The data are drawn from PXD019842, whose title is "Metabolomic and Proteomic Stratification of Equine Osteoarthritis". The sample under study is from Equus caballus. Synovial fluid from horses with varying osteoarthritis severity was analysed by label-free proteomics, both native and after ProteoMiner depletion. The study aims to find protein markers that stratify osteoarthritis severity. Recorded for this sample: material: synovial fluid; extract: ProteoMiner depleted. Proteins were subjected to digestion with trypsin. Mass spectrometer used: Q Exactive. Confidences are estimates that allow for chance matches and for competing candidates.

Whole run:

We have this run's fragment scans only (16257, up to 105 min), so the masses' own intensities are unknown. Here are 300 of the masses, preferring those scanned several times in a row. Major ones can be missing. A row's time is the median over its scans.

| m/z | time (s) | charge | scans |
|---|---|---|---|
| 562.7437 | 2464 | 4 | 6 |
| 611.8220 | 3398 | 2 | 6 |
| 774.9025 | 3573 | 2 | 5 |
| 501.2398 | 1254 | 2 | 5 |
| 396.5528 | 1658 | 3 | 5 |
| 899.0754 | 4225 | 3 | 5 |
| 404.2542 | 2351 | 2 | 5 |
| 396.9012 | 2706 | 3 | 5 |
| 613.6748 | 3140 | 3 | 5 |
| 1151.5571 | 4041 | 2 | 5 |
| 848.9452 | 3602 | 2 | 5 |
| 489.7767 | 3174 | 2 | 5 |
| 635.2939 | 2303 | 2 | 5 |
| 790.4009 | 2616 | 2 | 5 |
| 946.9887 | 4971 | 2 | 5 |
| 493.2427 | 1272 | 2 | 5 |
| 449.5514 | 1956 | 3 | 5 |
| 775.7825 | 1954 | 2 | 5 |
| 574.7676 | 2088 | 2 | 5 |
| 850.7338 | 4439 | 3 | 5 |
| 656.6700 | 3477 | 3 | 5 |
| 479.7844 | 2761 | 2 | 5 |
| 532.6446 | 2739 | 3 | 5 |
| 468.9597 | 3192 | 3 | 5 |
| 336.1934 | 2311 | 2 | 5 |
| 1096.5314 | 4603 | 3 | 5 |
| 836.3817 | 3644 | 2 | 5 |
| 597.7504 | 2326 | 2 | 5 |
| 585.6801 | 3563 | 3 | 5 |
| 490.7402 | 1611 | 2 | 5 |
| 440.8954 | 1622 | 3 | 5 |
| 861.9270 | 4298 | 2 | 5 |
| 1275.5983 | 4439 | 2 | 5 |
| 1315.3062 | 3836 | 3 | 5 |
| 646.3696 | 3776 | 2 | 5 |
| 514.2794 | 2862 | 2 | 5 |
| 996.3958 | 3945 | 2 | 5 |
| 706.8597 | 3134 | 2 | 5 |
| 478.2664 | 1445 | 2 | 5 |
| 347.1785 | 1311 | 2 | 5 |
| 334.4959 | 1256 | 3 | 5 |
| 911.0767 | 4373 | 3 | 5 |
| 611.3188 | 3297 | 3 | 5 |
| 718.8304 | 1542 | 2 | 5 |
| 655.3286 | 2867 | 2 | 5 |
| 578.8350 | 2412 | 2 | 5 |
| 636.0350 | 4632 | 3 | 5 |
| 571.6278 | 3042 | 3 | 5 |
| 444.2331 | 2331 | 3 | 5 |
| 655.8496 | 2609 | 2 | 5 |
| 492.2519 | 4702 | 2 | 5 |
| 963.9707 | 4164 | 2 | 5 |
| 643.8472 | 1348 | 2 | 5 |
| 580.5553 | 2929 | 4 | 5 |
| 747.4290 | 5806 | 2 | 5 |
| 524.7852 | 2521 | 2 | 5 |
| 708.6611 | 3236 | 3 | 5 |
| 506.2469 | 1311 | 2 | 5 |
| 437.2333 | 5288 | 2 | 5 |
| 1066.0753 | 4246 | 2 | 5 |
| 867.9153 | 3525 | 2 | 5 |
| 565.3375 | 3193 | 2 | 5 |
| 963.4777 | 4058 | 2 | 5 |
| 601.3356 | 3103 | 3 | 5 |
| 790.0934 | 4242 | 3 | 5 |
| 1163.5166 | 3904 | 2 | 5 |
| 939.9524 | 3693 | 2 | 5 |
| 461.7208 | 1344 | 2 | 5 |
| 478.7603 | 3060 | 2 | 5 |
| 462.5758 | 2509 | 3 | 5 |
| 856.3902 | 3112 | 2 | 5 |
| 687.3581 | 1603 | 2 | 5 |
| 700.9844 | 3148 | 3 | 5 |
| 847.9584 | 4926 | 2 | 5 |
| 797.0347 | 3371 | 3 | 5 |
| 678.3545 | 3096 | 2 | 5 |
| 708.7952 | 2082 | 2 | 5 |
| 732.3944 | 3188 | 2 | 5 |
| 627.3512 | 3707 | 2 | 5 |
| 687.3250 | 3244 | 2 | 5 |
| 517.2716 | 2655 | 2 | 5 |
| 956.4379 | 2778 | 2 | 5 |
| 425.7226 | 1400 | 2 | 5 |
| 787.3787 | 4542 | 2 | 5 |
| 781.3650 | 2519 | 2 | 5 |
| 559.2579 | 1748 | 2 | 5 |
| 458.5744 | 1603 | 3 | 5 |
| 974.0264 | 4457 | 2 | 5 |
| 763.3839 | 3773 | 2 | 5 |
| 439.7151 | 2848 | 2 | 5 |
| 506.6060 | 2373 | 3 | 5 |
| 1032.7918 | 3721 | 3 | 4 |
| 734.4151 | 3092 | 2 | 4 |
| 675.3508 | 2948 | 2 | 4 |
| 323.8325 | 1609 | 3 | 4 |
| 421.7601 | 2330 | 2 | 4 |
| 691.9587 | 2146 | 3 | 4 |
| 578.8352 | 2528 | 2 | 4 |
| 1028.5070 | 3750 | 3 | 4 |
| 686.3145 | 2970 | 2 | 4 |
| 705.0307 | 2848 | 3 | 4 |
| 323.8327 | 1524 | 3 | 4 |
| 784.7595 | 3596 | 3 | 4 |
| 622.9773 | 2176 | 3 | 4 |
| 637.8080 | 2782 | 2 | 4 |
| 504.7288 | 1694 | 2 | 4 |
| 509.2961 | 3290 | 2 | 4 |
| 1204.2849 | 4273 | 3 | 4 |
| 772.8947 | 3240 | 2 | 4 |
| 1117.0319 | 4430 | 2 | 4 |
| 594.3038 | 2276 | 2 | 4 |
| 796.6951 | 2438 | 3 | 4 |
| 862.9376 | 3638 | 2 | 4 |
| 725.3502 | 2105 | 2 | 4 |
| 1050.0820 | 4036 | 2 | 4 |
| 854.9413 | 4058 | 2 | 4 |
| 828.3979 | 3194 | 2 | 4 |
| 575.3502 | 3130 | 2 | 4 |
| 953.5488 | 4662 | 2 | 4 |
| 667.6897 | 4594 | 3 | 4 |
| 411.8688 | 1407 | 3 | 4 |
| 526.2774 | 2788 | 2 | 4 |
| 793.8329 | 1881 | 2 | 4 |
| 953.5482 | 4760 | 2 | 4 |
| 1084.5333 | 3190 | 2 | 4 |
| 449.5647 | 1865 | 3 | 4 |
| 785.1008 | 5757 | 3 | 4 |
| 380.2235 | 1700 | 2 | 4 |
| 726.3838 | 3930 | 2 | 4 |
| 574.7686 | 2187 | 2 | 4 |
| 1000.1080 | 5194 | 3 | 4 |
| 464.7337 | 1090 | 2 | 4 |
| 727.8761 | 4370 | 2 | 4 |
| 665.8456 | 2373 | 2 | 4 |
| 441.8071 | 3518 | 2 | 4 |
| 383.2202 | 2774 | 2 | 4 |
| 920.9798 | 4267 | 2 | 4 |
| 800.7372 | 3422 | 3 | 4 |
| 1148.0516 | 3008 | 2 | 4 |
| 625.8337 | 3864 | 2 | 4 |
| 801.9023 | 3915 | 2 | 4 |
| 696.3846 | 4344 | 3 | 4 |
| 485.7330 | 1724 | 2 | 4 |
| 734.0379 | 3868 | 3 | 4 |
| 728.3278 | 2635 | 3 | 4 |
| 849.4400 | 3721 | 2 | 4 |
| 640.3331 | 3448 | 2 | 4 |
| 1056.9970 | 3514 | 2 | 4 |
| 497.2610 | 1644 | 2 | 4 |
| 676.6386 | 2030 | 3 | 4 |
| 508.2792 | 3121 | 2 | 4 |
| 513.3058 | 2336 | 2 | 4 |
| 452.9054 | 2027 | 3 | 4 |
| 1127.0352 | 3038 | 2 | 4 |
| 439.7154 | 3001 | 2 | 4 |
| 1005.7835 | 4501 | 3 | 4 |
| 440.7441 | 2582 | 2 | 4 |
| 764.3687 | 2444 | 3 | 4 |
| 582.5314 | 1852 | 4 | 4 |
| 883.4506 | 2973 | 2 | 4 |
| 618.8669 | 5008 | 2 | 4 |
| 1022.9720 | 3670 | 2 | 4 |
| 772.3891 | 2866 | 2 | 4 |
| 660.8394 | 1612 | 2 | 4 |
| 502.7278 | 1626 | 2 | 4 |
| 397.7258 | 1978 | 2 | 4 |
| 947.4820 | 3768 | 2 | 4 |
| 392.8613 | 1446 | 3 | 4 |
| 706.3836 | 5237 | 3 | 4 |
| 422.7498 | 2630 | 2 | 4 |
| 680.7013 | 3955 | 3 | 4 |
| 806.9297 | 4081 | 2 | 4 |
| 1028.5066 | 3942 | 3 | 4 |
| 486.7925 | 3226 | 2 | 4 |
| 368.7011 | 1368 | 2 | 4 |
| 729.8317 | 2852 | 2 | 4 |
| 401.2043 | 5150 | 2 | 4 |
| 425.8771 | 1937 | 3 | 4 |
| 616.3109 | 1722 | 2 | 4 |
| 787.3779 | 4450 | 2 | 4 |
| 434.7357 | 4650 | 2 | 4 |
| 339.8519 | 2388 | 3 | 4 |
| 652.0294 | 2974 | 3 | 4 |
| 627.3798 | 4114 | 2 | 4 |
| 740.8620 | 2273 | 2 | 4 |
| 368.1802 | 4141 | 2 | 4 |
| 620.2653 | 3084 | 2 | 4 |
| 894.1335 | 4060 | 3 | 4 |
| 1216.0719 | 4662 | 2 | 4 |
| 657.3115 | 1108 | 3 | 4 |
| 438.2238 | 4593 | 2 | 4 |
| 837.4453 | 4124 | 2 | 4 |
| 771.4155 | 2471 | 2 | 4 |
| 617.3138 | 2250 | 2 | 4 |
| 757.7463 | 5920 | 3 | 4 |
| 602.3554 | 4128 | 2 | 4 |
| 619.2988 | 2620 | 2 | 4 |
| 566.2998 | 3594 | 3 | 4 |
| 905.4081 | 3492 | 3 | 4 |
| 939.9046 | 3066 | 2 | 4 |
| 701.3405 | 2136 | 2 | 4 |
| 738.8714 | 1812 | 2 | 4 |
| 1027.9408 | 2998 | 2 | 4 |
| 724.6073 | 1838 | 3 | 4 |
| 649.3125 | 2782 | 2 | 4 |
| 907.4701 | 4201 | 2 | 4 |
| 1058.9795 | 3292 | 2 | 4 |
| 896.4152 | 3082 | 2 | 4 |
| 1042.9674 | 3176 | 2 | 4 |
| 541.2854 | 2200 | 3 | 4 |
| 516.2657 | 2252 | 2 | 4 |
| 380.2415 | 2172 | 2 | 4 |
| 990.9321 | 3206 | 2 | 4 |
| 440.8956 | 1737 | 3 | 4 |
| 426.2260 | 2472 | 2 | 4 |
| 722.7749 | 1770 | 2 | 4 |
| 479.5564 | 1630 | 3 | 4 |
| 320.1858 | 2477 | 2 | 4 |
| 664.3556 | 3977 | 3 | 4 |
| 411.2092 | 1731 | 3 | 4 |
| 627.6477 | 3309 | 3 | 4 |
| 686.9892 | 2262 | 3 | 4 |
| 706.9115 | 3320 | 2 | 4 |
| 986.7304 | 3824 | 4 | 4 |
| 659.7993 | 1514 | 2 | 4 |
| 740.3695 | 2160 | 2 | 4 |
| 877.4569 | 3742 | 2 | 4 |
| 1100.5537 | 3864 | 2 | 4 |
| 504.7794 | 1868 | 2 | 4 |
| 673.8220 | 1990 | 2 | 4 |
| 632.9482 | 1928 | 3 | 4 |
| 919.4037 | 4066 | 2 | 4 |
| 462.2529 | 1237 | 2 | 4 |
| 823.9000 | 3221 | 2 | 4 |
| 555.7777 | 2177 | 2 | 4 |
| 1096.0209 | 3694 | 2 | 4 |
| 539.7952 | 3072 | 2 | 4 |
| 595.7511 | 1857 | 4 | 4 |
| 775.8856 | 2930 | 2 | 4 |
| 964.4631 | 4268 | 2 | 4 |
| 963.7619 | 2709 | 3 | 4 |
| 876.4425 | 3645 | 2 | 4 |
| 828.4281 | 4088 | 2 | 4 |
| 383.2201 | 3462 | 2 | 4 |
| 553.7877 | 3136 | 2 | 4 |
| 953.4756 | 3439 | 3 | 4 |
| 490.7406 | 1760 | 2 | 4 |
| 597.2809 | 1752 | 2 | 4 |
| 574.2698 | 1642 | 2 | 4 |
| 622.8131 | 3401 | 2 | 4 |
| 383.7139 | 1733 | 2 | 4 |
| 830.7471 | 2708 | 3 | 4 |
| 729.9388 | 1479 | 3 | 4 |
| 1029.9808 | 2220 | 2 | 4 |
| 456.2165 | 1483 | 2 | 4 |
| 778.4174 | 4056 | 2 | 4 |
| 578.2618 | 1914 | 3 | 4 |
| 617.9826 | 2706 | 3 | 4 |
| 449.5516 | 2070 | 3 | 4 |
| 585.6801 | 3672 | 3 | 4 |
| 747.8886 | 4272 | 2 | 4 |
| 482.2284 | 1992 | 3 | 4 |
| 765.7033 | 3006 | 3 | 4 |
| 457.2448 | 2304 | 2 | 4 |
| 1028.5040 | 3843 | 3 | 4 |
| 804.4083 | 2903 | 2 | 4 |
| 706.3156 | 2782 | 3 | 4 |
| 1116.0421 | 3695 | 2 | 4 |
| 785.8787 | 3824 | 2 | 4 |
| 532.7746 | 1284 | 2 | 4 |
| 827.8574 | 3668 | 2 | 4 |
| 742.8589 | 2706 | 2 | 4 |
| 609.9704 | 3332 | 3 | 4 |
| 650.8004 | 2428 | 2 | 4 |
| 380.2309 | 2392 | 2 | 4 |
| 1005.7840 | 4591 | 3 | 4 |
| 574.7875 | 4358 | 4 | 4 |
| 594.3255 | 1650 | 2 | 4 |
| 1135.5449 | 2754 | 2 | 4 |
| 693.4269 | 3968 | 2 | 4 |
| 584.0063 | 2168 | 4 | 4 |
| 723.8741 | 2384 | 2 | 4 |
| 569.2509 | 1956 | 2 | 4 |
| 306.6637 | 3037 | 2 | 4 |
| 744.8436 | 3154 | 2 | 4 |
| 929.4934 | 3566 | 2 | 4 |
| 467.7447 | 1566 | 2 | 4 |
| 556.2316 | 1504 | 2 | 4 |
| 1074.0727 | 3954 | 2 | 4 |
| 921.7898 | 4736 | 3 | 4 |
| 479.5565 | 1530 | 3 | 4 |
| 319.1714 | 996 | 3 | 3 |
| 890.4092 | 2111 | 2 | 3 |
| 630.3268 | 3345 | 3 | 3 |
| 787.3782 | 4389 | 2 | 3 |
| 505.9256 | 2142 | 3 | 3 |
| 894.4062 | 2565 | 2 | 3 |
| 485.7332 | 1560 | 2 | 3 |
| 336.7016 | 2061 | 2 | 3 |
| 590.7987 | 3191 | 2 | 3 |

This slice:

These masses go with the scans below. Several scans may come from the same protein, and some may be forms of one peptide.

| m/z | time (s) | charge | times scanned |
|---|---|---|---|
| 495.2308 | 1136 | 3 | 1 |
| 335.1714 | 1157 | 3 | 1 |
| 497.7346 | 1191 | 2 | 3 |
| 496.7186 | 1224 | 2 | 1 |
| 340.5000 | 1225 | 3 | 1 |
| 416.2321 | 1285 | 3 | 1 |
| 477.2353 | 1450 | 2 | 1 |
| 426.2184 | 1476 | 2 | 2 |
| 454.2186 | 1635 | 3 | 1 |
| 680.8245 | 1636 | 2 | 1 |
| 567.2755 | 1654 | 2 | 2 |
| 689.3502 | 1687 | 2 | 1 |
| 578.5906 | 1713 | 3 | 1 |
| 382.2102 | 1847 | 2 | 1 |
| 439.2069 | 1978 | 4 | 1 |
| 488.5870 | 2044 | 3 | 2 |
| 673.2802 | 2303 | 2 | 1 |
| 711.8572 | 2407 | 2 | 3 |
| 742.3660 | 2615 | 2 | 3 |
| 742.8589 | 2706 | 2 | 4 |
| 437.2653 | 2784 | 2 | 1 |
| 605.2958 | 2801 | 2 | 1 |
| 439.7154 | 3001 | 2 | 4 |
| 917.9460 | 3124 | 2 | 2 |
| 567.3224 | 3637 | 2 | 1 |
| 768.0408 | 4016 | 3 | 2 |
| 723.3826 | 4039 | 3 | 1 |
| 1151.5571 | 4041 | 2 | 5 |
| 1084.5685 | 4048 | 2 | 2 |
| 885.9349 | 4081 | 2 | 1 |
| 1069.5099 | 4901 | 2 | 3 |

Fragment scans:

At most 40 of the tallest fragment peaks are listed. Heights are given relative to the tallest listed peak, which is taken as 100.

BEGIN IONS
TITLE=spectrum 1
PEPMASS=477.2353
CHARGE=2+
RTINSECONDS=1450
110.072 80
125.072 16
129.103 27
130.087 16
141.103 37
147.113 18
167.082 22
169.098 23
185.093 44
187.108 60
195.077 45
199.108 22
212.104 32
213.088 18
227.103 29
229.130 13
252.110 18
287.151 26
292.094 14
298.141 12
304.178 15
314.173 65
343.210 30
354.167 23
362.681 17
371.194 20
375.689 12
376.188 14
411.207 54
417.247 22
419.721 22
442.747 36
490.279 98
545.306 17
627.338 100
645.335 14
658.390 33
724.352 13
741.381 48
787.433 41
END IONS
Peptide: DPNHFRPA
Posterior probability: 99%
Protein: Serum amyloid A protein (LOC102150143, F6ZPQ6)
Ion assignments: y2 at 187.108, y3 at 343.210, y4 at 490.279, y5 at 627.338, y5^2+ at 314.173, y6 at 741.381, y6^2+ at 371.194, y7^2+ at 419.721, b2 at 213.088, y2-H2O at 169.098, y6-NH3 at 724.352, y6-NH3^2+ at 362.681, y7-NH3^2+ at 411.207, b2-H2O at 195.077, a2 at 185.093, internal-PN at 212.104, internal-NH at 252.110, internal-FR at 304.178, imm(H) at 110.072

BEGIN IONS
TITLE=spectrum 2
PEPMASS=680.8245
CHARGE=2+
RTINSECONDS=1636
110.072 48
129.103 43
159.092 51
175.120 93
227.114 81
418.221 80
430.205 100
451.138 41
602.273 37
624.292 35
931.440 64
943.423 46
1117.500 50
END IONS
Peptide: SRADQAANEWGR
Posterior probability: 90%
Protein: Serum amyloid A protein (LOC102150143, F6ZPQ6)
Ion assignments: y1 at 175.120, y3 at 418.221, y8 at 931.440, y10 at 1117.500, b4 at 430.205, b9 at 943.423, b2-NH3 at 227.114, imm(W) at 159.092

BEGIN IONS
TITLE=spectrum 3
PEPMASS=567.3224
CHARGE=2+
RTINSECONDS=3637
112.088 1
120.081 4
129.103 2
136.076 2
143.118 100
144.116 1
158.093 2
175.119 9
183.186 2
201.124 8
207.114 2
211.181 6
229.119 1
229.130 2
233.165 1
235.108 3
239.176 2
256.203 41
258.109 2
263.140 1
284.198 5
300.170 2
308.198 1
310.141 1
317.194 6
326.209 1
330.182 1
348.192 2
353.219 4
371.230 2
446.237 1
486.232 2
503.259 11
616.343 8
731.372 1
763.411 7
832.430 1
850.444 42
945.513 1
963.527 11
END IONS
Peptide: GLLSFLGEAAR
Posterior probability: 99%
Protein: Serum amyloid A protein (LOC102150143, F6ZPQ6)
Ion assignments: y1 at 175.119, y3 at 317.194, y4 at 446.237, y5 at 503.259, y6 at 616.343, y7 at 763.411, y8 at 850.444, y9 at 963.527, b3 at 284.198, b4 at 371.230, y1-NH3 at 158.093, y2-NH3 at 229.130, y3-NH3 at 300.170, y5-NH3 at 486.232, y8-H2O at 832.430, y9-H2O at 945.513, b4-H2O at 353.219, a2 at 143.118, a3 at 256.203, internal-LS at 201.124, internal-SF-CO at 207.114, internal-SF at 235.108, internal-GEA at 258.109, internal-LSF-H2O at 330.182, internal-LSF at 348.192, imm(R-NH3) at 112.088, imm(F) at 120.081

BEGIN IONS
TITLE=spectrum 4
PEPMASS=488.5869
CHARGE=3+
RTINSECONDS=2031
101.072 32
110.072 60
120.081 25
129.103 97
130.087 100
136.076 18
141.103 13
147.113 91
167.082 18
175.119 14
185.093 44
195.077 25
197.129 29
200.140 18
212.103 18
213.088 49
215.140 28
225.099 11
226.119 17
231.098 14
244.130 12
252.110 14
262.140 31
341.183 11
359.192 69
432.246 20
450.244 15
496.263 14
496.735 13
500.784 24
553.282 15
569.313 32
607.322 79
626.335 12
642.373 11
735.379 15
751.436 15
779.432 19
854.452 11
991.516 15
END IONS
Compared with scan 1, this peptide measures about 510.28 Da heavier. The peaks in common include that scan's b2. Shifted by that mass, divided by the ion's charge: that scan's y5^2+ to 569.313 (y10^2+ here), y6^2+ to 626.335 (y11^2+ here).
Peptide: DPNHFRPAGLPDK
Posterior probability: 99%
Protein: Serum amyloid A protein (LOC102150143, F6ZPQ6)
Ion assignments: y1 at 147.113, y2 at 262.140, y3 at 359.192, y9^2+ at 500.784, y10^2+ at 569.313, y11^2+ at 626.335, y12^3+ at 450.244, b2 at 213.088, b9^2+ at 496.735, b10^2+ at 553.282, y1-H2O at 129.103, y1-NH3 at 130.087, y2-H2O at 244.130, y3-H2O at 341.183, b2-H2O at 195.077, a2 at 185.093, internal-PN at 212.103, internal-PAG at 226.119, internal-NH at 252.110, imm(H) at 110.072, imm(F) at 120.081

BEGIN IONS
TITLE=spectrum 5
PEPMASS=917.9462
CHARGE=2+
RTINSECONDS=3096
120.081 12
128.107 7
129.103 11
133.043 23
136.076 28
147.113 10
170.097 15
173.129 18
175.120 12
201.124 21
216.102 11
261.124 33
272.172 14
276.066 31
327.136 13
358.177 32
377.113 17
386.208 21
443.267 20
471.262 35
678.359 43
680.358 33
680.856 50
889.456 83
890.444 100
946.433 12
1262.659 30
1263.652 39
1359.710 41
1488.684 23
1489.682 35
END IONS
Peptide: VTC[Carbamidomethyl]DPPYIPNGVYSPR
Posterior probability: 90%
Protein: Complement factor H (CFH, F7E3H8)
Ion assignments: y1 at 175.120, y2 at 272.172, y6 at 678.359, y8 at 889.456, y11 at 1262.659, y12 at 1359.710, y12^2+ at 680.358, b2 at 201.124, b8 at 946.433, a2 at 173.129, internal-PPY at 358.177, internal-TC[Carbamidomethyl]D at 377.113, internal-PPYI at 471.262, imm(C(cam)) at 133.043, imm(Y) at 136.076, y12^2+ isotope at 680.856, y11 isotope at 1263.652

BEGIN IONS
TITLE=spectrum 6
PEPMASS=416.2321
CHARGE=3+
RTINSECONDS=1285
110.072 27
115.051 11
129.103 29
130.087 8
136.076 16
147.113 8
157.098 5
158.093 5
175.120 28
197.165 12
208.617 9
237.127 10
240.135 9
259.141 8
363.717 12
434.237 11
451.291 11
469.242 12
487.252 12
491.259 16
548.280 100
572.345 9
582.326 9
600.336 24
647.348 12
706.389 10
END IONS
Peptide: KQETIVGGGTTR
Posterior probability: 99%
Protein: Collagen alpha-1(XIV) chain (COL14A1, A0A9L0RD15)
Ion assignments: y1 at 175.120, y4 at 434.237, y5 at 491.259, y6 at 548.280, y7 at 647.348, b4 at 487.252, b5 at 600.336, y1-NH3 at 158.093, y2-NH3 at 259.141, y4-H2O^2+ at 208.617, y5-H2O^2+ at 237.127, b2-NH3 at 240.135, b4-H2O at 469.242, b5-H2O at 582.326, a5 at 572.345, internal-GG at 115.051, internal-VG-CO at 129.103, internal-VG at 157.098

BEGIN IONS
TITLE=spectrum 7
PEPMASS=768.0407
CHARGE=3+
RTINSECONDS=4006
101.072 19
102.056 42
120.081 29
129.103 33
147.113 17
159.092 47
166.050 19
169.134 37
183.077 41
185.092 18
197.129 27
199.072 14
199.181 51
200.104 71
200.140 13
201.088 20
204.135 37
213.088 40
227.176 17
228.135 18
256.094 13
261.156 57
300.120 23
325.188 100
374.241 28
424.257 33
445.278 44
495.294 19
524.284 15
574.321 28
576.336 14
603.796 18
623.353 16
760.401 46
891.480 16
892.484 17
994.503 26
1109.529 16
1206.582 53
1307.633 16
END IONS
Peptide: AQPVQVAEGSEPDSFWEALGGK
Posterior probability: 99%
Protein: Gelsolin (GSN, Q28372)
Ion assignments: y1 at 147.113, y2 at 204.135, y3 at 261.156, y4 at 374.241, y5 at 445.278, y6 at 574.321, y7 at 760.401, y9 at 994.503, y10 at 1109.529, y11 at 1206.582, y11^2+ at 603.796, b2 at 200.104, b5 at 524.284, b6 at 623.353, y1-H2O at 129.103, b2-NH3 at 183.077, internal-PV-CO at 169.134, internal-PD-CO at 185.092, internal-PV at 197.129, internal-VQ-CO at 200.140, internal-AE at 201.088, internal-PD at 213.088, internal-VQ at 228.135, internal-PDS at 300.120, internal-QPV at 325.188, internal-PVQV at 424.257, internal-PVQVA at 495.294, imm(Q) at 101.072, imm(E) at 102.056, imm(F) at 120.081, imm(W) at 159.092

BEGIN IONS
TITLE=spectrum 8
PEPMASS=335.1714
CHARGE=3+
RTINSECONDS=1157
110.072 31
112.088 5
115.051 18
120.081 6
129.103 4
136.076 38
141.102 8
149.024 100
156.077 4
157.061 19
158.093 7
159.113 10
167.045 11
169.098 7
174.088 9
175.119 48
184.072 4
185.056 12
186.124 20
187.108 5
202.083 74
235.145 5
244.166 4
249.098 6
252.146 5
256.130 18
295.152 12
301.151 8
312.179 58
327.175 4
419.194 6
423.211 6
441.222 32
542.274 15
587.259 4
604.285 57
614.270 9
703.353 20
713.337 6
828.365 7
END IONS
Peptide: VSNVYEHR
Posterior probability: 99%
Protein: Fetuin B (FETUB, F6RRV1)
Ion assignments: y1 at 175.119, y2 at 312.179, y3 at 441.222, y4 at 604.285, y5 at 703.353, b2 at 187.108, b3 at 301.151, y1-NH3 at 158.093, y2-NH3 at 295.152, y3-H2O at 423.211, y4-NH3 at 587.259, b2-H2O at 169.098, a2 at 159.113, internal-SN-CO at 174.088, internal-SN-H2O at 184.072, internal-SN at 202.083, imm(H) at 110.072, imm(R-NH3) at 112.088, imm(Y) at 136.076

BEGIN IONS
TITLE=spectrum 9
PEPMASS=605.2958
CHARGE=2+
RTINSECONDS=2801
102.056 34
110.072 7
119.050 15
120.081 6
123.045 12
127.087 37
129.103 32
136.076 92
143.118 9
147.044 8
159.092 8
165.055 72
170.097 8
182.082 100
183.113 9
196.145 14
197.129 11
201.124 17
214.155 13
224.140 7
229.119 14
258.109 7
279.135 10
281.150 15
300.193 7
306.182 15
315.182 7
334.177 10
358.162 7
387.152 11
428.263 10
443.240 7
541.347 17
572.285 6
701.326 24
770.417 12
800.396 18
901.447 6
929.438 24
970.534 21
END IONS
Peptide: KWQEEVEVY
Posterior probability: 99%
Protein: Apolipoprotein A-I (APOA1, A0A9L0RR06)
Ion assignments: y1 at 182.082, y2 at 281.150, b2 at 315.182, b3 at 443.240, b4 at 572.285, b5 at 701.326, b6 at 800.396, b7 at 929.438, a7 at 901.447, internal-EEV at 358.162, internal-QEE at 387.152, imm(E) at 102.056, imm(Y) at 136.076, imm(W) at 159.092

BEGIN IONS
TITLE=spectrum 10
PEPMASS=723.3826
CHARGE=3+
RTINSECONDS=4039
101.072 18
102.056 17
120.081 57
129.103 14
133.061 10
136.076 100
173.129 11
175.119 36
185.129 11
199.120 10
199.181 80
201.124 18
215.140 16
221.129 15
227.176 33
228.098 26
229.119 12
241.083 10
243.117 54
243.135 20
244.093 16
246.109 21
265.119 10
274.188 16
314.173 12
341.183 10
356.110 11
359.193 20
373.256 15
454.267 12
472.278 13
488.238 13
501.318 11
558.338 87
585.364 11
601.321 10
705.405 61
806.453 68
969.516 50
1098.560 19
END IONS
Peptide: LISSALELDQEYTFGQVVR
Posterior probability: 99%
Protein: Complement factor H (CFH, F7E3H8)
Ion assignments: y1 at 175.119, y2 at 274.188, y3 at 373.256, y4 at 501.318, y5 at 558.338, y6 at 705.405, y7 at 806.453, y8 at 969.516, y9 at 1098.560, b2 at 227.176, b5 at 472.278, b6 at 585.364, b5-H2O at 454.267, a2 at 199.181, internal-IS-CO at 173.129, internal-AL at 185.129, internal-IS at 201.124, internal-LE-CO at 215.140, internal-SSA-H2O at 228.098, internal-LD at 229.119, internal-LE at 243.135, internal-DQ at 244.093, internal-SSA at 246.109, internal-YT at 265.119, internal-ALE at 314.173, internal-ISSA at 359.193, imm(Q) at 101.072, imm(E) at 102.056, imm(F) at 120.081, imm(Y) at 136.076

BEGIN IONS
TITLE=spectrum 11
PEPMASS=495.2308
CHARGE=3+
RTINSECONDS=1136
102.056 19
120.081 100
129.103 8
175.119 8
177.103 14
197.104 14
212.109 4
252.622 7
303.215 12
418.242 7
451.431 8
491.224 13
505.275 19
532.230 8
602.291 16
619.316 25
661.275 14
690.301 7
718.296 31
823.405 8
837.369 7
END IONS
Peptide: [Carbamidomethyl]-GRC[Carbamidomethyl]TEGFNSDRK
Posterior probability: 70%
Could also be: none of these [30%]
Protein: Vitronectin (VTN, F6V881), if the peptide is right
Ion assignments: y2 at 303.215, y3 at 418.242, y4 at 505.275, y5 at 619.316, y7 at 823.405, b4 at 532.230, b5 at 661.275, b6 at 718.296, y1-H2O at 129.103, y5-NH3 at 602.291, a6 at 690.301, imm(E) at 102.056, imm(F) at 120.081

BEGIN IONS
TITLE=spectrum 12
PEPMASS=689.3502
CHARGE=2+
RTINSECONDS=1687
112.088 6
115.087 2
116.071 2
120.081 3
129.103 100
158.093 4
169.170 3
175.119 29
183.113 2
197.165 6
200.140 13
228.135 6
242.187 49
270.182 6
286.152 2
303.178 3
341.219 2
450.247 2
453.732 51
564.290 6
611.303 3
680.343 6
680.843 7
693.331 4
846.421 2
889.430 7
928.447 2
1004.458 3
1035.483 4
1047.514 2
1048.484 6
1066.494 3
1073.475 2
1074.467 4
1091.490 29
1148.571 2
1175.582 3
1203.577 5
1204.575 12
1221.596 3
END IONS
Peptide: [Carbamidomethyl]-VISDGRENFQR
Posterior probability: 90%
Protein: Serum amyloid A protein (LOC102150143, F6ZPQ6)
Ion assignments: y1 at 175.119, y2 at 303.178, y3 at 450.247, y4 at 564.290, y5 at 693.331, y7^2+ at 453.732, y10 at 1221.596, y10^2+ at 611.303, b2 at 270.182, b8 at 928.447, b10 at 1203.577, y1-NH3 at 158.093, y2-NH3 at 286.152, y7-NH3 at 889.430, y8-NH3 at 1004.458, y9-NH3 at 1091.490, y10-NH3 at 1204.575, a1 at 129.103, a2 at 242.187, a10 at 1175.582, precursor-H2O^2+ at 680.343, imm(R-NH3) at 112.088, imm(F) at 120.081, precursor-H2O^2+ isotope at 680.843

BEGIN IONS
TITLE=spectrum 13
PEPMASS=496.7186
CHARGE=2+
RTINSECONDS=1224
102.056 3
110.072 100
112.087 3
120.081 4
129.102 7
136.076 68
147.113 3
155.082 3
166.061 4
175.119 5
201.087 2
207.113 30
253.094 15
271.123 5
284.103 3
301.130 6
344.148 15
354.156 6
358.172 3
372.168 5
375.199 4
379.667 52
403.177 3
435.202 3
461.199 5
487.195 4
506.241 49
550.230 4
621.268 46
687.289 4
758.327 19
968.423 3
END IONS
Peptide: AYHDMREA
Posterior probability: 99%
Protein: Serum amyloid A protein (LOC102150143, F6ZPQ6)
Ion assignments: y3 at 375.199, y4 at 506.241, y5 at 621.268, y6 at 758.327, y6^2+ at 379.667, y7^2+ at 461.199, b3 at 372.168, b4 at 487.195, y2-H2O at 201.087, y3-NH3 at 358.172, b3-H2O at 354.156, a2 at 207.113, internal-HD at 253.094, internal-YH at 301.130, internal-DMR at 403.177, imm(E) at 102.056, imm(H) at 110.072, imm(R-NH3) at 112.087, imm(Y) at 136.076

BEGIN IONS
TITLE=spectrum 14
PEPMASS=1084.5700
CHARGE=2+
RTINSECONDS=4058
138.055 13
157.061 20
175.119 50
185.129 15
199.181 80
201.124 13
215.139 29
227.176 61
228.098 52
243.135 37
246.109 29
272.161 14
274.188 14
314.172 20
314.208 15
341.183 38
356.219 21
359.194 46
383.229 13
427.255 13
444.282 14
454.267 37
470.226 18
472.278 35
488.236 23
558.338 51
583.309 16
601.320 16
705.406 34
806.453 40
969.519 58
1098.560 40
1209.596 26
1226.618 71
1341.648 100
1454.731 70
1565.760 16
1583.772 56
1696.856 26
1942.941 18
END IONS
The same neutral mass as scan 10, at another charge and at about the same time. Shared peaks include scan 10's b5, y1, y2, y5, y6, y7, y8 and y9.
Peptide: LISSALELDQEYTFGQVVR
Posterior probability: 99%
Protein: Complement factor H (CFH, F7E3H8)
Ion assignments: y1 at 175.119, y2 at 274.188, y5 at 558.338, y6 at 705.406, y7 at 806.453, y8 at 969.519, y9 at 1098.560, y10 at 1226.618, y11 at 1341.648, y12 at 1454.731, y13 at 1583.772, y14 at 1696.856, b2 at 227.176, b3 at 314.208, b5 at 472.278, y10-NH3 at 1209.596, y13-H2O at 1565.760, b4-H2O at 383.229, b5-H2O at 454.267, a2 at 199.181, a5 at 444.282, internal-AL at 185.129, internal-IS at 201.124, internal-LE-CO at 215.139, internal-SSA-H2O at 228.098, internal-LE at 243.135, internal-SSA at 246.109, internal-SAL at 272.161, internal-ALE at 314.172, internal-LEL at 356.219, internal-ISSA at 359.194, internal-ALEL at 427.255

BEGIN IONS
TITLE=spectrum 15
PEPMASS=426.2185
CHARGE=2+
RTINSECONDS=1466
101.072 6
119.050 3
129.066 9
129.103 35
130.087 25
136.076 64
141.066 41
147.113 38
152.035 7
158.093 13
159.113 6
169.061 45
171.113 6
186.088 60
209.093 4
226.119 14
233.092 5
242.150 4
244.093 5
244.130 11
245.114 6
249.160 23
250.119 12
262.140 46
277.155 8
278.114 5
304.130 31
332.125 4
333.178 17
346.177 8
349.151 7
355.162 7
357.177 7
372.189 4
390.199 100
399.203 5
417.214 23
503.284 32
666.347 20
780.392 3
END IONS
Peptide: ANYIGADK
Posterior probability: 99%
Protein: Serum amyloid A protein (LOC102150143, F6ZPQ6)
Ion assignments: y1 at 147.113, y2 at 262.140, y3 at 333.178, y4 at 390.199, y5 at 503.284, y6 at 666.347, y7 at 780.392, b2 at 186.088, b3 at 349.151, y1-H2O at 129.103, y1-NH3 at 130.087, y2-H2O at 244.130, y2-NH3 at 245.114, y4-H2O at 372.189, b2-NH3 at 169.061, b3-NH3 at 332.125, a2 at 158.093, precursor-H2O^2+ at 417.214, internal-GA-CO at 101.072, internal-GA at 129.066, internal-IG at 171.113, internal-IGA at 242.150, internal-GAD at 244.093, internal-YI-CO at 249.160, internal-NY-CO at 250.119, internal-YI at 277.155, internal-NY at 278.114, internal-IGAD at 357.177, imm(Y) at 136.076

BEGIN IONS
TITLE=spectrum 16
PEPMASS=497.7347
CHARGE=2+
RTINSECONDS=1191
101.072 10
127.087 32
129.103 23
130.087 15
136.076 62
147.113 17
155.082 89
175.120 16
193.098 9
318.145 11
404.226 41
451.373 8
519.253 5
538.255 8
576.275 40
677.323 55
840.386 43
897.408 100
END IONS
Peptide: PGYTGDQTR
Posterior probability: 99%
Protein: Thrombospondin-4 (THBS4, F7E0P3)
Ion assignments: y1 at 175.120, y3 at 404.226, y4 at 519.253, y5 at 576.275, y6 at 677.323, y7 at 840.386, y8 at 897.408, b2 at 155.082, b3 at 318.145, a2 at 127.087, imm(Q) at 101.072, imm(Y) at 136.076

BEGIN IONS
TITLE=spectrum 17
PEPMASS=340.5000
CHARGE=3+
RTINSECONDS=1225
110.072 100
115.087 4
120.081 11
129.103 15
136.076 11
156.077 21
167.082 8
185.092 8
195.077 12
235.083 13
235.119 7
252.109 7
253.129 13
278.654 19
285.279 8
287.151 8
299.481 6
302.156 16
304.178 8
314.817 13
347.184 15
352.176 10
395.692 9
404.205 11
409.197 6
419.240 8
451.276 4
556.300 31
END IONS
Peptide: DPNHFRPH
Posterior probability: 99%
Protein: Serum amyloid A protein (SAA1, P19857)
Ion assignments: y1 at 156.077, y2 at 253.129, y4 at 556.300, y4^2+ at 278.654, y5^2+ at 347.184, y6^2+ at 404.205, y7^3+ at 302.156, y2-H2O at 235.119, y6-NH3^2+ at 395.692, b2-H2O at 195.077, a2 at 185.092, internal-NH at 252.109, internal-FR at 304.178, imm(H) at 110.072, imm(F) at 120.081

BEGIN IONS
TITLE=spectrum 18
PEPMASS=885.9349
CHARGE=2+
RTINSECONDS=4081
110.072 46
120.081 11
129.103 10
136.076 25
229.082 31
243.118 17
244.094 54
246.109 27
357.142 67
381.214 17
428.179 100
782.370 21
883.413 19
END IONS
Peptide: [Acetyl]-ADQAFVTLTTNDAYAK
Posterior probability: 90%
Protein: glycogenin glucosyltransferase (GYG1, A0A9L0SQX5)
Ion assignments: y3 at 381.214, y7 at 782.370, y8 at 883.413, b2 at 229.082, b3 at 357.142, b4 at 428.179, y1-H2O at 129.103, internal-DQ at 244.094, imm(F) at 120.081, imm(Y) at 136.076

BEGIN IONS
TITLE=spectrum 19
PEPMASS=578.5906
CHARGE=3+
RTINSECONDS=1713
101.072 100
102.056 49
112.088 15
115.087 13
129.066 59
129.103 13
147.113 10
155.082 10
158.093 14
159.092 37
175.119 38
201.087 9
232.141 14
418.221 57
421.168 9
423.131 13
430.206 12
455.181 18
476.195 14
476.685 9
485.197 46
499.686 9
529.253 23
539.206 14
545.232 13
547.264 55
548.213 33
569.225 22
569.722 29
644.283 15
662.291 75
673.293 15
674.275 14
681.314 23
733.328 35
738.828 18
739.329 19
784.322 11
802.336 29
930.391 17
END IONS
Peptide: GAEDSRADQAAN[Deamidated]EWGR
Posterior probability: 99%
Protein: Serum amyloid A protein (LOC102150143, F6ZPQ6)
Ion assignments: y1 at 175.119, y2 at 232.141, y3 at 418.221, y4 at 547.264, y5 at 662.291, y6 at 733.328, y12^2+ at 681.314, y13^2+ at 738.828, b2 at 129.066, b8 at 802.336, b9 at 930.391, y1-NH3 at 158.093, y4-H2O at 529.253, y5-H2O at 644.283, b8-H2O at 784.322, a2 at 101.072, internal-AE at 201.087, internal-DSRA at 430.206, imm(E) at 102.056, imm(R-NH3) at 112.088, imm(W) at 159.092, y13^2+ isotope at 739.329

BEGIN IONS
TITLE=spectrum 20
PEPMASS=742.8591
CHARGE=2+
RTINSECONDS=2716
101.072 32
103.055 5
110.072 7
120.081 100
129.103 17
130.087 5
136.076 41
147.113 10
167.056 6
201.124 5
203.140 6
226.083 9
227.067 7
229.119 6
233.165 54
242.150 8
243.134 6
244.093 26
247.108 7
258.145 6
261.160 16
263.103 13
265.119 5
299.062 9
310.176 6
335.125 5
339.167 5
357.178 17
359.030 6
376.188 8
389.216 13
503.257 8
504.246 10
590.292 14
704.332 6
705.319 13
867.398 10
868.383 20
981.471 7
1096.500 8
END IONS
Peptide: FLQDIYN[Deamidated]SNNQK
Posterior probability: 98%
Protein: Fibrinogen gamma chain (FGG, F6W2Y1)
Ion assignments: y1 at 147.113, y4 at 503.257, y5 at 590.292, y6 at 705.319, y7 at 868.383, y8 at 981.471, b2 at 261.160, b3 at 389.216, b4 at 504.246, b9 at 1096.500, y1-H2O at 129.103, y1-NH3 at 130.087, y2-NH3 at 258.145, a2 at 233.165, internal-DI-CO at 201.124, internal-DI at 229.119, internal-LQ at 242.150, internal-QD at 244.093, internal-LQD at 357.178, imm(Q) at 101.072, imm(F) at 120.081, imm(Y) at 136.076

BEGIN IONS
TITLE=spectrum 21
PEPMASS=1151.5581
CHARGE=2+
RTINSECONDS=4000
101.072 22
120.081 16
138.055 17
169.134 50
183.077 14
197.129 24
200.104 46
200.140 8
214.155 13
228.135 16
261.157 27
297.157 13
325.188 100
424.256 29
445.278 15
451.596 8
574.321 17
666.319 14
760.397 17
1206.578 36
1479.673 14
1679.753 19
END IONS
Same neutral mass as scan 7, at another charge and at about the same time. Recurring here: that scan's b2, y3, y5, y6, y7 and y11.
Peptide: AQPVQVAEGSEPDSFWEALGGK
Posterior probability: 90%
Protein: Gelsolin (GSN, Q28372)
Ion assignments: y3 at 261.157, y5 at 445.278, y6 at 574.321, y7 at 760.397, y11 at 1206.578, y14 at 1479.673, y16 at 1679.753, b2 at 200.104, b3 at 297.157, b2-NH3 at 183.077, internal-PV-CO at 169.134, internal-PV at 197.129, internal-VQ-CO at 200.140, internal-VQ at 228.135, internal-QPV at 325.188, internal-PVQV at 424.256, imm(Q) at 101.072, imm(F) at 120.081

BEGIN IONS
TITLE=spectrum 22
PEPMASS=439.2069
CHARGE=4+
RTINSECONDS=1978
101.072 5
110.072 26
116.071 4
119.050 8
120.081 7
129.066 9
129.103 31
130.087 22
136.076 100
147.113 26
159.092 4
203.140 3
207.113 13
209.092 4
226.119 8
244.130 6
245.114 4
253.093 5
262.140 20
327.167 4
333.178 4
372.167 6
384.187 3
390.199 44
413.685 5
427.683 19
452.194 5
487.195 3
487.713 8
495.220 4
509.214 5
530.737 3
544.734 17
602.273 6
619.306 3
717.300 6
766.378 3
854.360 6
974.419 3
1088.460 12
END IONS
Compared with scan 15, the neutral mass is about 902.38 Da heavier. Recurring here: scan 15's y1, y2, y3 and y4. Shifted by that mass: that scan's b2 to 1088.460 (b9 here).
Peptide: AYHDMREANYIGADK
Posterior probability: 99%
Protein: Serum amyloid A protein (LOC102150143, F6ZPQ6)
Ion assignments: y1 at 147.113, y2 at 262.140, y3 at 333.178, y4 at 390.199, b3 at 372.167, b4 at 487.195, b7^2+ at 452.194, b8 at 974.419, b8^2+ at 487.713, b9 at 1088.460, b9^2+ at 544.734, y1-H2O at 129.103, y1-NH3 at 130.087, y2-H2O at 244.130, y2-NH3 at 245.114, a2 at 207.113, internal-GA-CO at 101.072, internal-GA at 129.066, internal-HD at 253.093, imm(H) at 110.072, imm(Y) at 136.076

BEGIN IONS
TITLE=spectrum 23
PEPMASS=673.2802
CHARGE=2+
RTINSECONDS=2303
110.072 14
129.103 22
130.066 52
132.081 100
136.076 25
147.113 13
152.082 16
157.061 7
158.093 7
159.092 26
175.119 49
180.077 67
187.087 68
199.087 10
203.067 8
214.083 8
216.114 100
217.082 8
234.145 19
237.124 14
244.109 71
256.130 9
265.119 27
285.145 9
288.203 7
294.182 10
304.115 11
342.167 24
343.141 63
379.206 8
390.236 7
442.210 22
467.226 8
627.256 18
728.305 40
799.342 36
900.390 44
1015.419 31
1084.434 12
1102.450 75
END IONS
Peptide: GWSDTATC[Carbamidomethyl]YER
Posterior probability: 99%
Protein: Complement factor H (CFH, F7E3H8)
Ion assignments: y1 at 175.119, y3 at 467.226, y4 at 627.256, y5 at 728.305, y6 at 799.342, y7 at 900.390, y8 at 1015.419, y9 at 1102.450, b2 at 244.109, y1-NH3 at 158.093, y9-H2O at 1084.434, a2 at 216.114, internal-SD at 203.067, internal-DT at 217.082, internal-SDT at 304.115, imm(Y) at 136.076, imm(W) at 159.092

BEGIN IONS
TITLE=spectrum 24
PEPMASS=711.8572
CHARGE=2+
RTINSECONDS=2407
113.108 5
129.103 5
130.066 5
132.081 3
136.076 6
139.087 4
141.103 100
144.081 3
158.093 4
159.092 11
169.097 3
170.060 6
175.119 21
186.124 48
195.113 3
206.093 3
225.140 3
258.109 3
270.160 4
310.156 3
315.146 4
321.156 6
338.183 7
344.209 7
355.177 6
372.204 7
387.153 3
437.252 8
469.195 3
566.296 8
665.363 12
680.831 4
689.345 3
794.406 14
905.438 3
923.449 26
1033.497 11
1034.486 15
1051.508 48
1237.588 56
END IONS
Peptide: [Carbamidomethyl]-KWQEEVEVYR
Posterior probability: 90%
Protein: Apolipoprotein A-I (APOA1, A0A9L0RR06)
Ion assignments: y1 at 175.119, y2 at 338.183, y3 at 437.252, y4 at 566.296, y5 at 665.363, y6 at 794.406, y7 at 923.449, y8 at 1051.508, y9 at 1237.588, b1 at 186.124, b2 at 372.204, y1-NH3 at 158.093, y2-NH3 at 321.156, y7-H2O at 905.438, y8-H2O at 1033.497, y8-NH3 at 1034.486, b2-NH3 at 355.177, a2 at 344.209, internal-QE at 258.109, internal-WQ at 315.146, internal-QEE at 387.153, imm(Y) at 136.076, imm(W) at 159.092

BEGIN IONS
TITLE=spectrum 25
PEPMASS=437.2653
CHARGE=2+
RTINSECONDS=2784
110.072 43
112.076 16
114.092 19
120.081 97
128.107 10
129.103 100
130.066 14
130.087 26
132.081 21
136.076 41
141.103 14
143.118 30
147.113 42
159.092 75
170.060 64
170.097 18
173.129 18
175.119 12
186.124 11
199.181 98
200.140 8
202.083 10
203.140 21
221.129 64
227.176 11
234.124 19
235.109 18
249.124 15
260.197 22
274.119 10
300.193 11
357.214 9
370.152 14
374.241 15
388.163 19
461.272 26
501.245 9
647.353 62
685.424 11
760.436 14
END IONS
Peptide: IIWSNLK
Posterior probability: 99%
Protein: Thrombospondin-4 (THBS4, F7E0P3)
Ion assignments: y1 at 147.113, y2 at 260.197, y3 at 374.241, y4 at 461.272, y5 at 647.353, y6 at 760.436, b2 at 227.176, y1-H2O at 129.103, y1-NH3 at 130.087, y3-NH3 at 357.214, a2 at 199.181, internal-WSN-H2O at 370.152, internal-WSN at 388.163, internal-IWSN at 501.245, imm(W) at 159.092

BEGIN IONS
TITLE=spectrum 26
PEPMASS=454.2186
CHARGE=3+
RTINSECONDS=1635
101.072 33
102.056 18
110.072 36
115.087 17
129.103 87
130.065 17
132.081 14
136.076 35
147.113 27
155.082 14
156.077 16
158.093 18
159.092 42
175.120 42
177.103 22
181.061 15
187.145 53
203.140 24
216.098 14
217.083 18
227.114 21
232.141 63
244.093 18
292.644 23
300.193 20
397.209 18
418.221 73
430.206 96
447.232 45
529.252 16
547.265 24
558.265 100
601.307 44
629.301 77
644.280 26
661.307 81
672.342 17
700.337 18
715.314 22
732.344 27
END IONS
Same neutral mass as scan 2, at another charge and at about the same time. The peaks in common include that scan's b4, y1 and y3.
Peptide: SRADQAANEWGR
Posterior probability: 99%
Protein: Serum amyloid A protein (LOC102150143, F6ZPQ6)
Ion assignments: y1 at 175.120, y2 at 232.141, y3 at 418.221, y4 at 547.265, y5 at 661.307, y6 at 732.344, b3^2+ at 158.093, b4 at 430.206, b5 at 558.265, b6 at 629.301, b7 at 700.337, y4-H2O at 529.252, y5-NH3 at 644.280, y6-NH3 at 715.314, b2-NH3 at 227.114, a6 at 601.307, a7 at 672.342, internal-DQ-CO at 216.098, internal-DQ at 244.093, imm(Q) at 101.072, imm(E) at 102.056, imm(W) at 159.092

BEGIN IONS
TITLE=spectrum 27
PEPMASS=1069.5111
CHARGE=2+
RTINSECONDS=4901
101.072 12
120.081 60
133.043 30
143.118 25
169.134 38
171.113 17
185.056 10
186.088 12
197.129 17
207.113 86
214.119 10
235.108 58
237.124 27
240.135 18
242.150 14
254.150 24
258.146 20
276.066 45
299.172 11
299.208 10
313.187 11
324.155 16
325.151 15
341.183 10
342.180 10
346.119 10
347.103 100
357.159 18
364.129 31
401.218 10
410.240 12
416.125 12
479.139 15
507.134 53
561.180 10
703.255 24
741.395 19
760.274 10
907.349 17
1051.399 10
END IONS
Peptide: C[Carbamidomethyl]DAC[Carbamidomethyl]PVGFSGPVLQGVGISFA
Posterior probability: 90%
Protein: Thrombospondin-4 (THBS4, F7E0P3)
Ion assignments: y2 at 237.124, y3 at 324.155, b2 at 276.066, b3 at 347.103, b4 at 507.134, b6 at 703.255, b7 at 760.274, b8 at 907.349, b10 at 1051.399, a1 at 133.043, a4 at 479.139, internal-GI-CO at 143.118, internal-PV-CO at 169.134, internal-GI at 171.113, internal-QG at 186.088, internal-PV at 197.129, internal-FS-CO at 207.113, internal-GVG at 214.119, internal-FS at 235.108, internal-GIS-H2O at 240.135, internal-LQ at 242.150, internal-PVG at 254.150, internal-GIS at 258.146, internal-LQG at 299.172, internal-SGPV at 341.183, internal-QGVG at 342.180, internal-C[Carbamidomethyl]PV at 357.159, internal-PVGF at 401.218, imm(Q) at 101.072, imm(F) at 120.081

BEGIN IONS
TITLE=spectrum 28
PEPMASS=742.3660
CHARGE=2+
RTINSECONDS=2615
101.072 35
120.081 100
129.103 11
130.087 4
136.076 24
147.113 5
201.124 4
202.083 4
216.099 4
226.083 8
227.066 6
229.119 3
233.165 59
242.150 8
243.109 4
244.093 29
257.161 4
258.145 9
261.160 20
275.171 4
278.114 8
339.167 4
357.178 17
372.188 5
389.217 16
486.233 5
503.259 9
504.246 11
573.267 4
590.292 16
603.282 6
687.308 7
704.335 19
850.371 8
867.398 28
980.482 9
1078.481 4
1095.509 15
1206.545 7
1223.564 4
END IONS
Compared with scan 20, this peptide measures about 0.99 Da lighter. Shared peaks include scan 20's b2, b3, b4, y1, y4 and y5. Shifted by that mass: scan 20's b9 to 1095.509, y6 to 704.335, y7 to 867.398, y8 to 980.482.
Peptide: FLQDIYNSNNQK
Posterior probability: 99%
Protein: Fibrinogen gamma chain (FGG, F6W2Y1)
Ion assignments: y1 at 147.113, y2 at 275.171, y4 at 503.259, y5 at 590.292, y6 at 704.335, y7 at 867.398, y8 at 980.482, y10 at 1223.564, b2 at 261.160, b3 at 389.217, b4 at 504.246, b9 at 1095.509, y1-H2O at 129.103, y1-NH3 at 130.087, y2-H2O at 257.161, y2-NH3 at 258.145, y5-NH3 at 573.267, y6-NH3 at 687.308, y7-NH3 at 850.371, y10-NH3 at 1206.545, y10-H2O^2+ at 603.282, b3-NH3 at 372.188, b4-H2O at 486.233, b9-NH3 at 1078.481, a2 at 233.165, internal-DI-CO at 201.124, internal-NS at 202.083, internal-QD-CO at 216.099, internal-DI at 229.119, internal-LQ at 242.150, internal-NQ at 243.109, internal-QD at 244.093, internal-YN at 278.114, internal-LQD at 357.178, imm(Q) at 101.072, imm(F) at 120.081, imm(Y) at 136.076

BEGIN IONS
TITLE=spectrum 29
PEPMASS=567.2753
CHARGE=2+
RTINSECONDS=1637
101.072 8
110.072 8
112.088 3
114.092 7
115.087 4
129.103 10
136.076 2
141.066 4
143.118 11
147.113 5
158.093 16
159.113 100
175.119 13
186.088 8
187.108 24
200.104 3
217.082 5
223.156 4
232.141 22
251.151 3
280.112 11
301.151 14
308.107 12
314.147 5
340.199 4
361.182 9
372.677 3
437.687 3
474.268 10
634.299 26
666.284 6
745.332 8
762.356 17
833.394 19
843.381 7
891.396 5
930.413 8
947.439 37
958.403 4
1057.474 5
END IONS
Peptide: SVNAQC[Carbamidomethyl]IEGR
Posterior probability: 99%
Protein: Thrombospondin-4 (THBS4, F7E0P3)
Ion assignments: y1 at 175.119, y2 at 232.141, y3 at 361.182, y4 at 474.268, y5 at 634.299, y6 at 762.356, y7 at 833.394, y8 at 947.439, b2 at 187.108, b3 at 301.151, y1-NH3 at 158.093, y6-NH3 at 745.332, y6-H2O^2+ at 372.677, y8-NH3 at 930.413, a2 at 159.113, internal-NA at 186.088, internal-AQ at 200.104, internal-NAQ at 314.147, imm(Q) at 101.072, imm(R-NH3) at 112.088

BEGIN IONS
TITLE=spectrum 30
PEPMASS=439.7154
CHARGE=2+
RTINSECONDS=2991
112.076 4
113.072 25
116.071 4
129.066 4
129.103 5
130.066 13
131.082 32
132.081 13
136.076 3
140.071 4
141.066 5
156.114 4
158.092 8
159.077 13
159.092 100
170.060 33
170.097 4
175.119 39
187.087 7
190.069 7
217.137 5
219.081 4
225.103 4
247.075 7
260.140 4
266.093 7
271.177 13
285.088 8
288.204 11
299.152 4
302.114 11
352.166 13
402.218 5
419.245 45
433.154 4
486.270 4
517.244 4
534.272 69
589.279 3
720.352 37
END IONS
Peptide: GTWDMIR
Posterior probability: 50%
Could also be: GTWDMLR [50%]
Mass alone cannot separate the I and L versions.
Protein: Serum amyloid A protein (LOC102150143, F6ZPQ6)
Ion assignments for the first candidate: y1 at 175.119, y2 at 288.204, y3 at 419.245, y4 at 534.272, y5 at 720.352, b2 at 159.077, y1-NH3 at 158.092, y2-NH3 at 271.177, y3-NH3 at 402.218, y4-NH3 at 517.244, y5-NH3^2+ at 352.166, b2-H2O at 141.066, a2 at 131.082, internal-DM-CO at 219.081, internal-DM at 247.075, internal-WD at 302.114, internal-WDM at 433.154, imm(W) at 159.092

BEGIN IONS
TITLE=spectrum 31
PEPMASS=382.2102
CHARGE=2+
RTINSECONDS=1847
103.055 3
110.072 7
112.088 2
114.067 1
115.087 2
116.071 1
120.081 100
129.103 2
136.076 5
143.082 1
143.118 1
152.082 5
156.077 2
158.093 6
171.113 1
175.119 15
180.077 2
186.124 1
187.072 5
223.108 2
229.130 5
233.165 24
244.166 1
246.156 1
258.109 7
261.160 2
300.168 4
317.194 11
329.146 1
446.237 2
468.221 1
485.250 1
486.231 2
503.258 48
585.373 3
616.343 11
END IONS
Against scan 3, the neutral mass is about 370.22 Da lighter. Shared peaks include that scan's y1, y3, y4, y5 and y6.
Peptide: FLGEAAR
Posterior probability: 99%
Protein: Serum amyloid A protein (LOC102150143, F6ZPQ6)
Ion assignments: y1 at 175.119, y2 at 246.156, y3 at 317.194, y4 at 446.237, y5 at 503.258, y6 at 616.343, b2 at 261.160, y1-NH3 at 158.093, y2-NH3 at 229.130, y5-H2O at 485.250, y5-NH3 at 486.231, b3-H2O at 300.168, a2 at 233.165, internal-AA-CO at 115.087, internal-AA at 143.082, internal-LG-CO at 143.118, internal-LG at 171.113, internal-GE at 187.072, internal-GEA at 258.109, internal-GEAA at 329.146, imm(R-NH3) at 112.088, imm(F) at 120.081

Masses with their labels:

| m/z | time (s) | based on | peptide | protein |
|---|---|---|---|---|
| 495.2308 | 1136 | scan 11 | [Carbamidomethyl]-GRC[Carbamidomethyl]TEGFNSDRK (uncertain) | VTN, if the peptide is right |
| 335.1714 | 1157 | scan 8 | VSNVYEHR | FETUB |
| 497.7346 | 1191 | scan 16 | PGYTGDQTR | THBS4 |
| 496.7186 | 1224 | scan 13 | AYHDMREA | Serum amyloid A protein (F6ZPQ6) |
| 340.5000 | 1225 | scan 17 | DPNHFRPH | SAA1 |
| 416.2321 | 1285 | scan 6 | KQETIVGGGTTR | COL14A1 |
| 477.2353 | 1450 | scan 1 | DPNHFRPA | Serum amyloid A protein (F6ZPQ6) |
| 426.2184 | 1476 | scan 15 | ANYIGADK | Serum amyloid A protein (F6ZPQ6) |
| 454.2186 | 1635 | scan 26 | SRADQAANEWGR | Serum amyloid A protein (F6ZPQ6) |
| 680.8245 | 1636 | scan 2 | SRADQAANEWGR | Serum amyloid A protein (F6ZPQ6) |
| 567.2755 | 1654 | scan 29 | SVNAQC[Carbamidomethyl]IEGR | THBS4 |
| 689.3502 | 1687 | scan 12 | [Carbamidomethyl]-VISDGRENFQR | Serum amyloid A protein (F6ZPQ6) |
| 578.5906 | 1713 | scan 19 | GAEDSRADQAAN[Deamidated]EWGR | Serum amyloid A protein (F6ZPQ6) |
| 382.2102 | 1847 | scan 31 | FLGEAAR | Serum amyloid A protein (F6ZPQ6) |
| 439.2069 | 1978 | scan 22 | AYHDMREANYIGADK | Serum amyloid A protein (F6ZPQ6) |
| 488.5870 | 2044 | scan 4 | DPNHFRPAGLPDK | Serum amyloid A protein (F6ZPQ6) |
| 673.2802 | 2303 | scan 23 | GWSDTATC[Carbamidomethyl]YER | CFH |
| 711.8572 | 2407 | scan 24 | [Carbamidomethyl]-KWQEEVEVYR | APOA1 |
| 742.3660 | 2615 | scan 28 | FLQDIYNSNNQK | FGG |
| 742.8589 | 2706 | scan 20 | FLQDIYN[Deamidated]SNNQK | FGG |
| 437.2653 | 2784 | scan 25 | IIWSNLK | THBS4 |
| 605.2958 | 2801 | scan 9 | KWQEEVEVY | APOA1 |
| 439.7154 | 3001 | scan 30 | GTWDMIR (I or L uncertain) | Serum amyloid A protein (F6ZPQ6) |
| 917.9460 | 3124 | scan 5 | VTC[Carbamidomethyl]DPPYIPNGVYSPR | CFH |
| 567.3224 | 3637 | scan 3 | GLLSFLGEAAR | Serum amyloid A protein (F6ZPQ6) |
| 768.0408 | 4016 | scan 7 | AQPVQVAEGSEPDSFWEALGGK | GSN |
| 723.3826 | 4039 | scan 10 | LISSALELDQEYTFGQVVR | CFH |
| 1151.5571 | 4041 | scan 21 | AQPVQVAEGSEPDSFWEALGGK | GSN |
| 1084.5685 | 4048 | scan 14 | LISSALELDQEYTFGQVVR | CFH |
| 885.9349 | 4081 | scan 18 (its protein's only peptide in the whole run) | [Acetyl]-ADQAFVTLTTNDAYAK | GYG1 (rests on one peptide) |
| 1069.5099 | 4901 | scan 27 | C[Carbamidomethyl]DAC[Carbamidomethyl]PVGFSGPVLQGVGISFA | THBS4 |

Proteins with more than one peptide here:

- Scans 1, 2, 3, 4, 12, 13, 15, 19, 22, 26, 30 and 31: 11 peptides of Serum amyloid A protein (LOC102150143, F6ZPQ6). These scans cover residues 18-50, 73-83, 96-111 and 115-127 of its 128 residues.
- Scans 5, 10, 14 and 23: 3 peptides of Complement factor H (CFH, F7E3H8). These scans cover residues 165-183, 273-288 and 565-575 of its 1192 residues.
- Scans 9 and 24: 2 peptides of Apolipoprotein A-I (APOA1, A0A9L0RR06). These scans cover residues 130-139 of its 251 residues.
- Scans 16, 25, 27 and 29: 4 peptides of Thrombospondin-4 (THBS4, F7E0P3). These scans cover residues 350-370, 408-416, 433-442 and 931-937 of its 961 residues.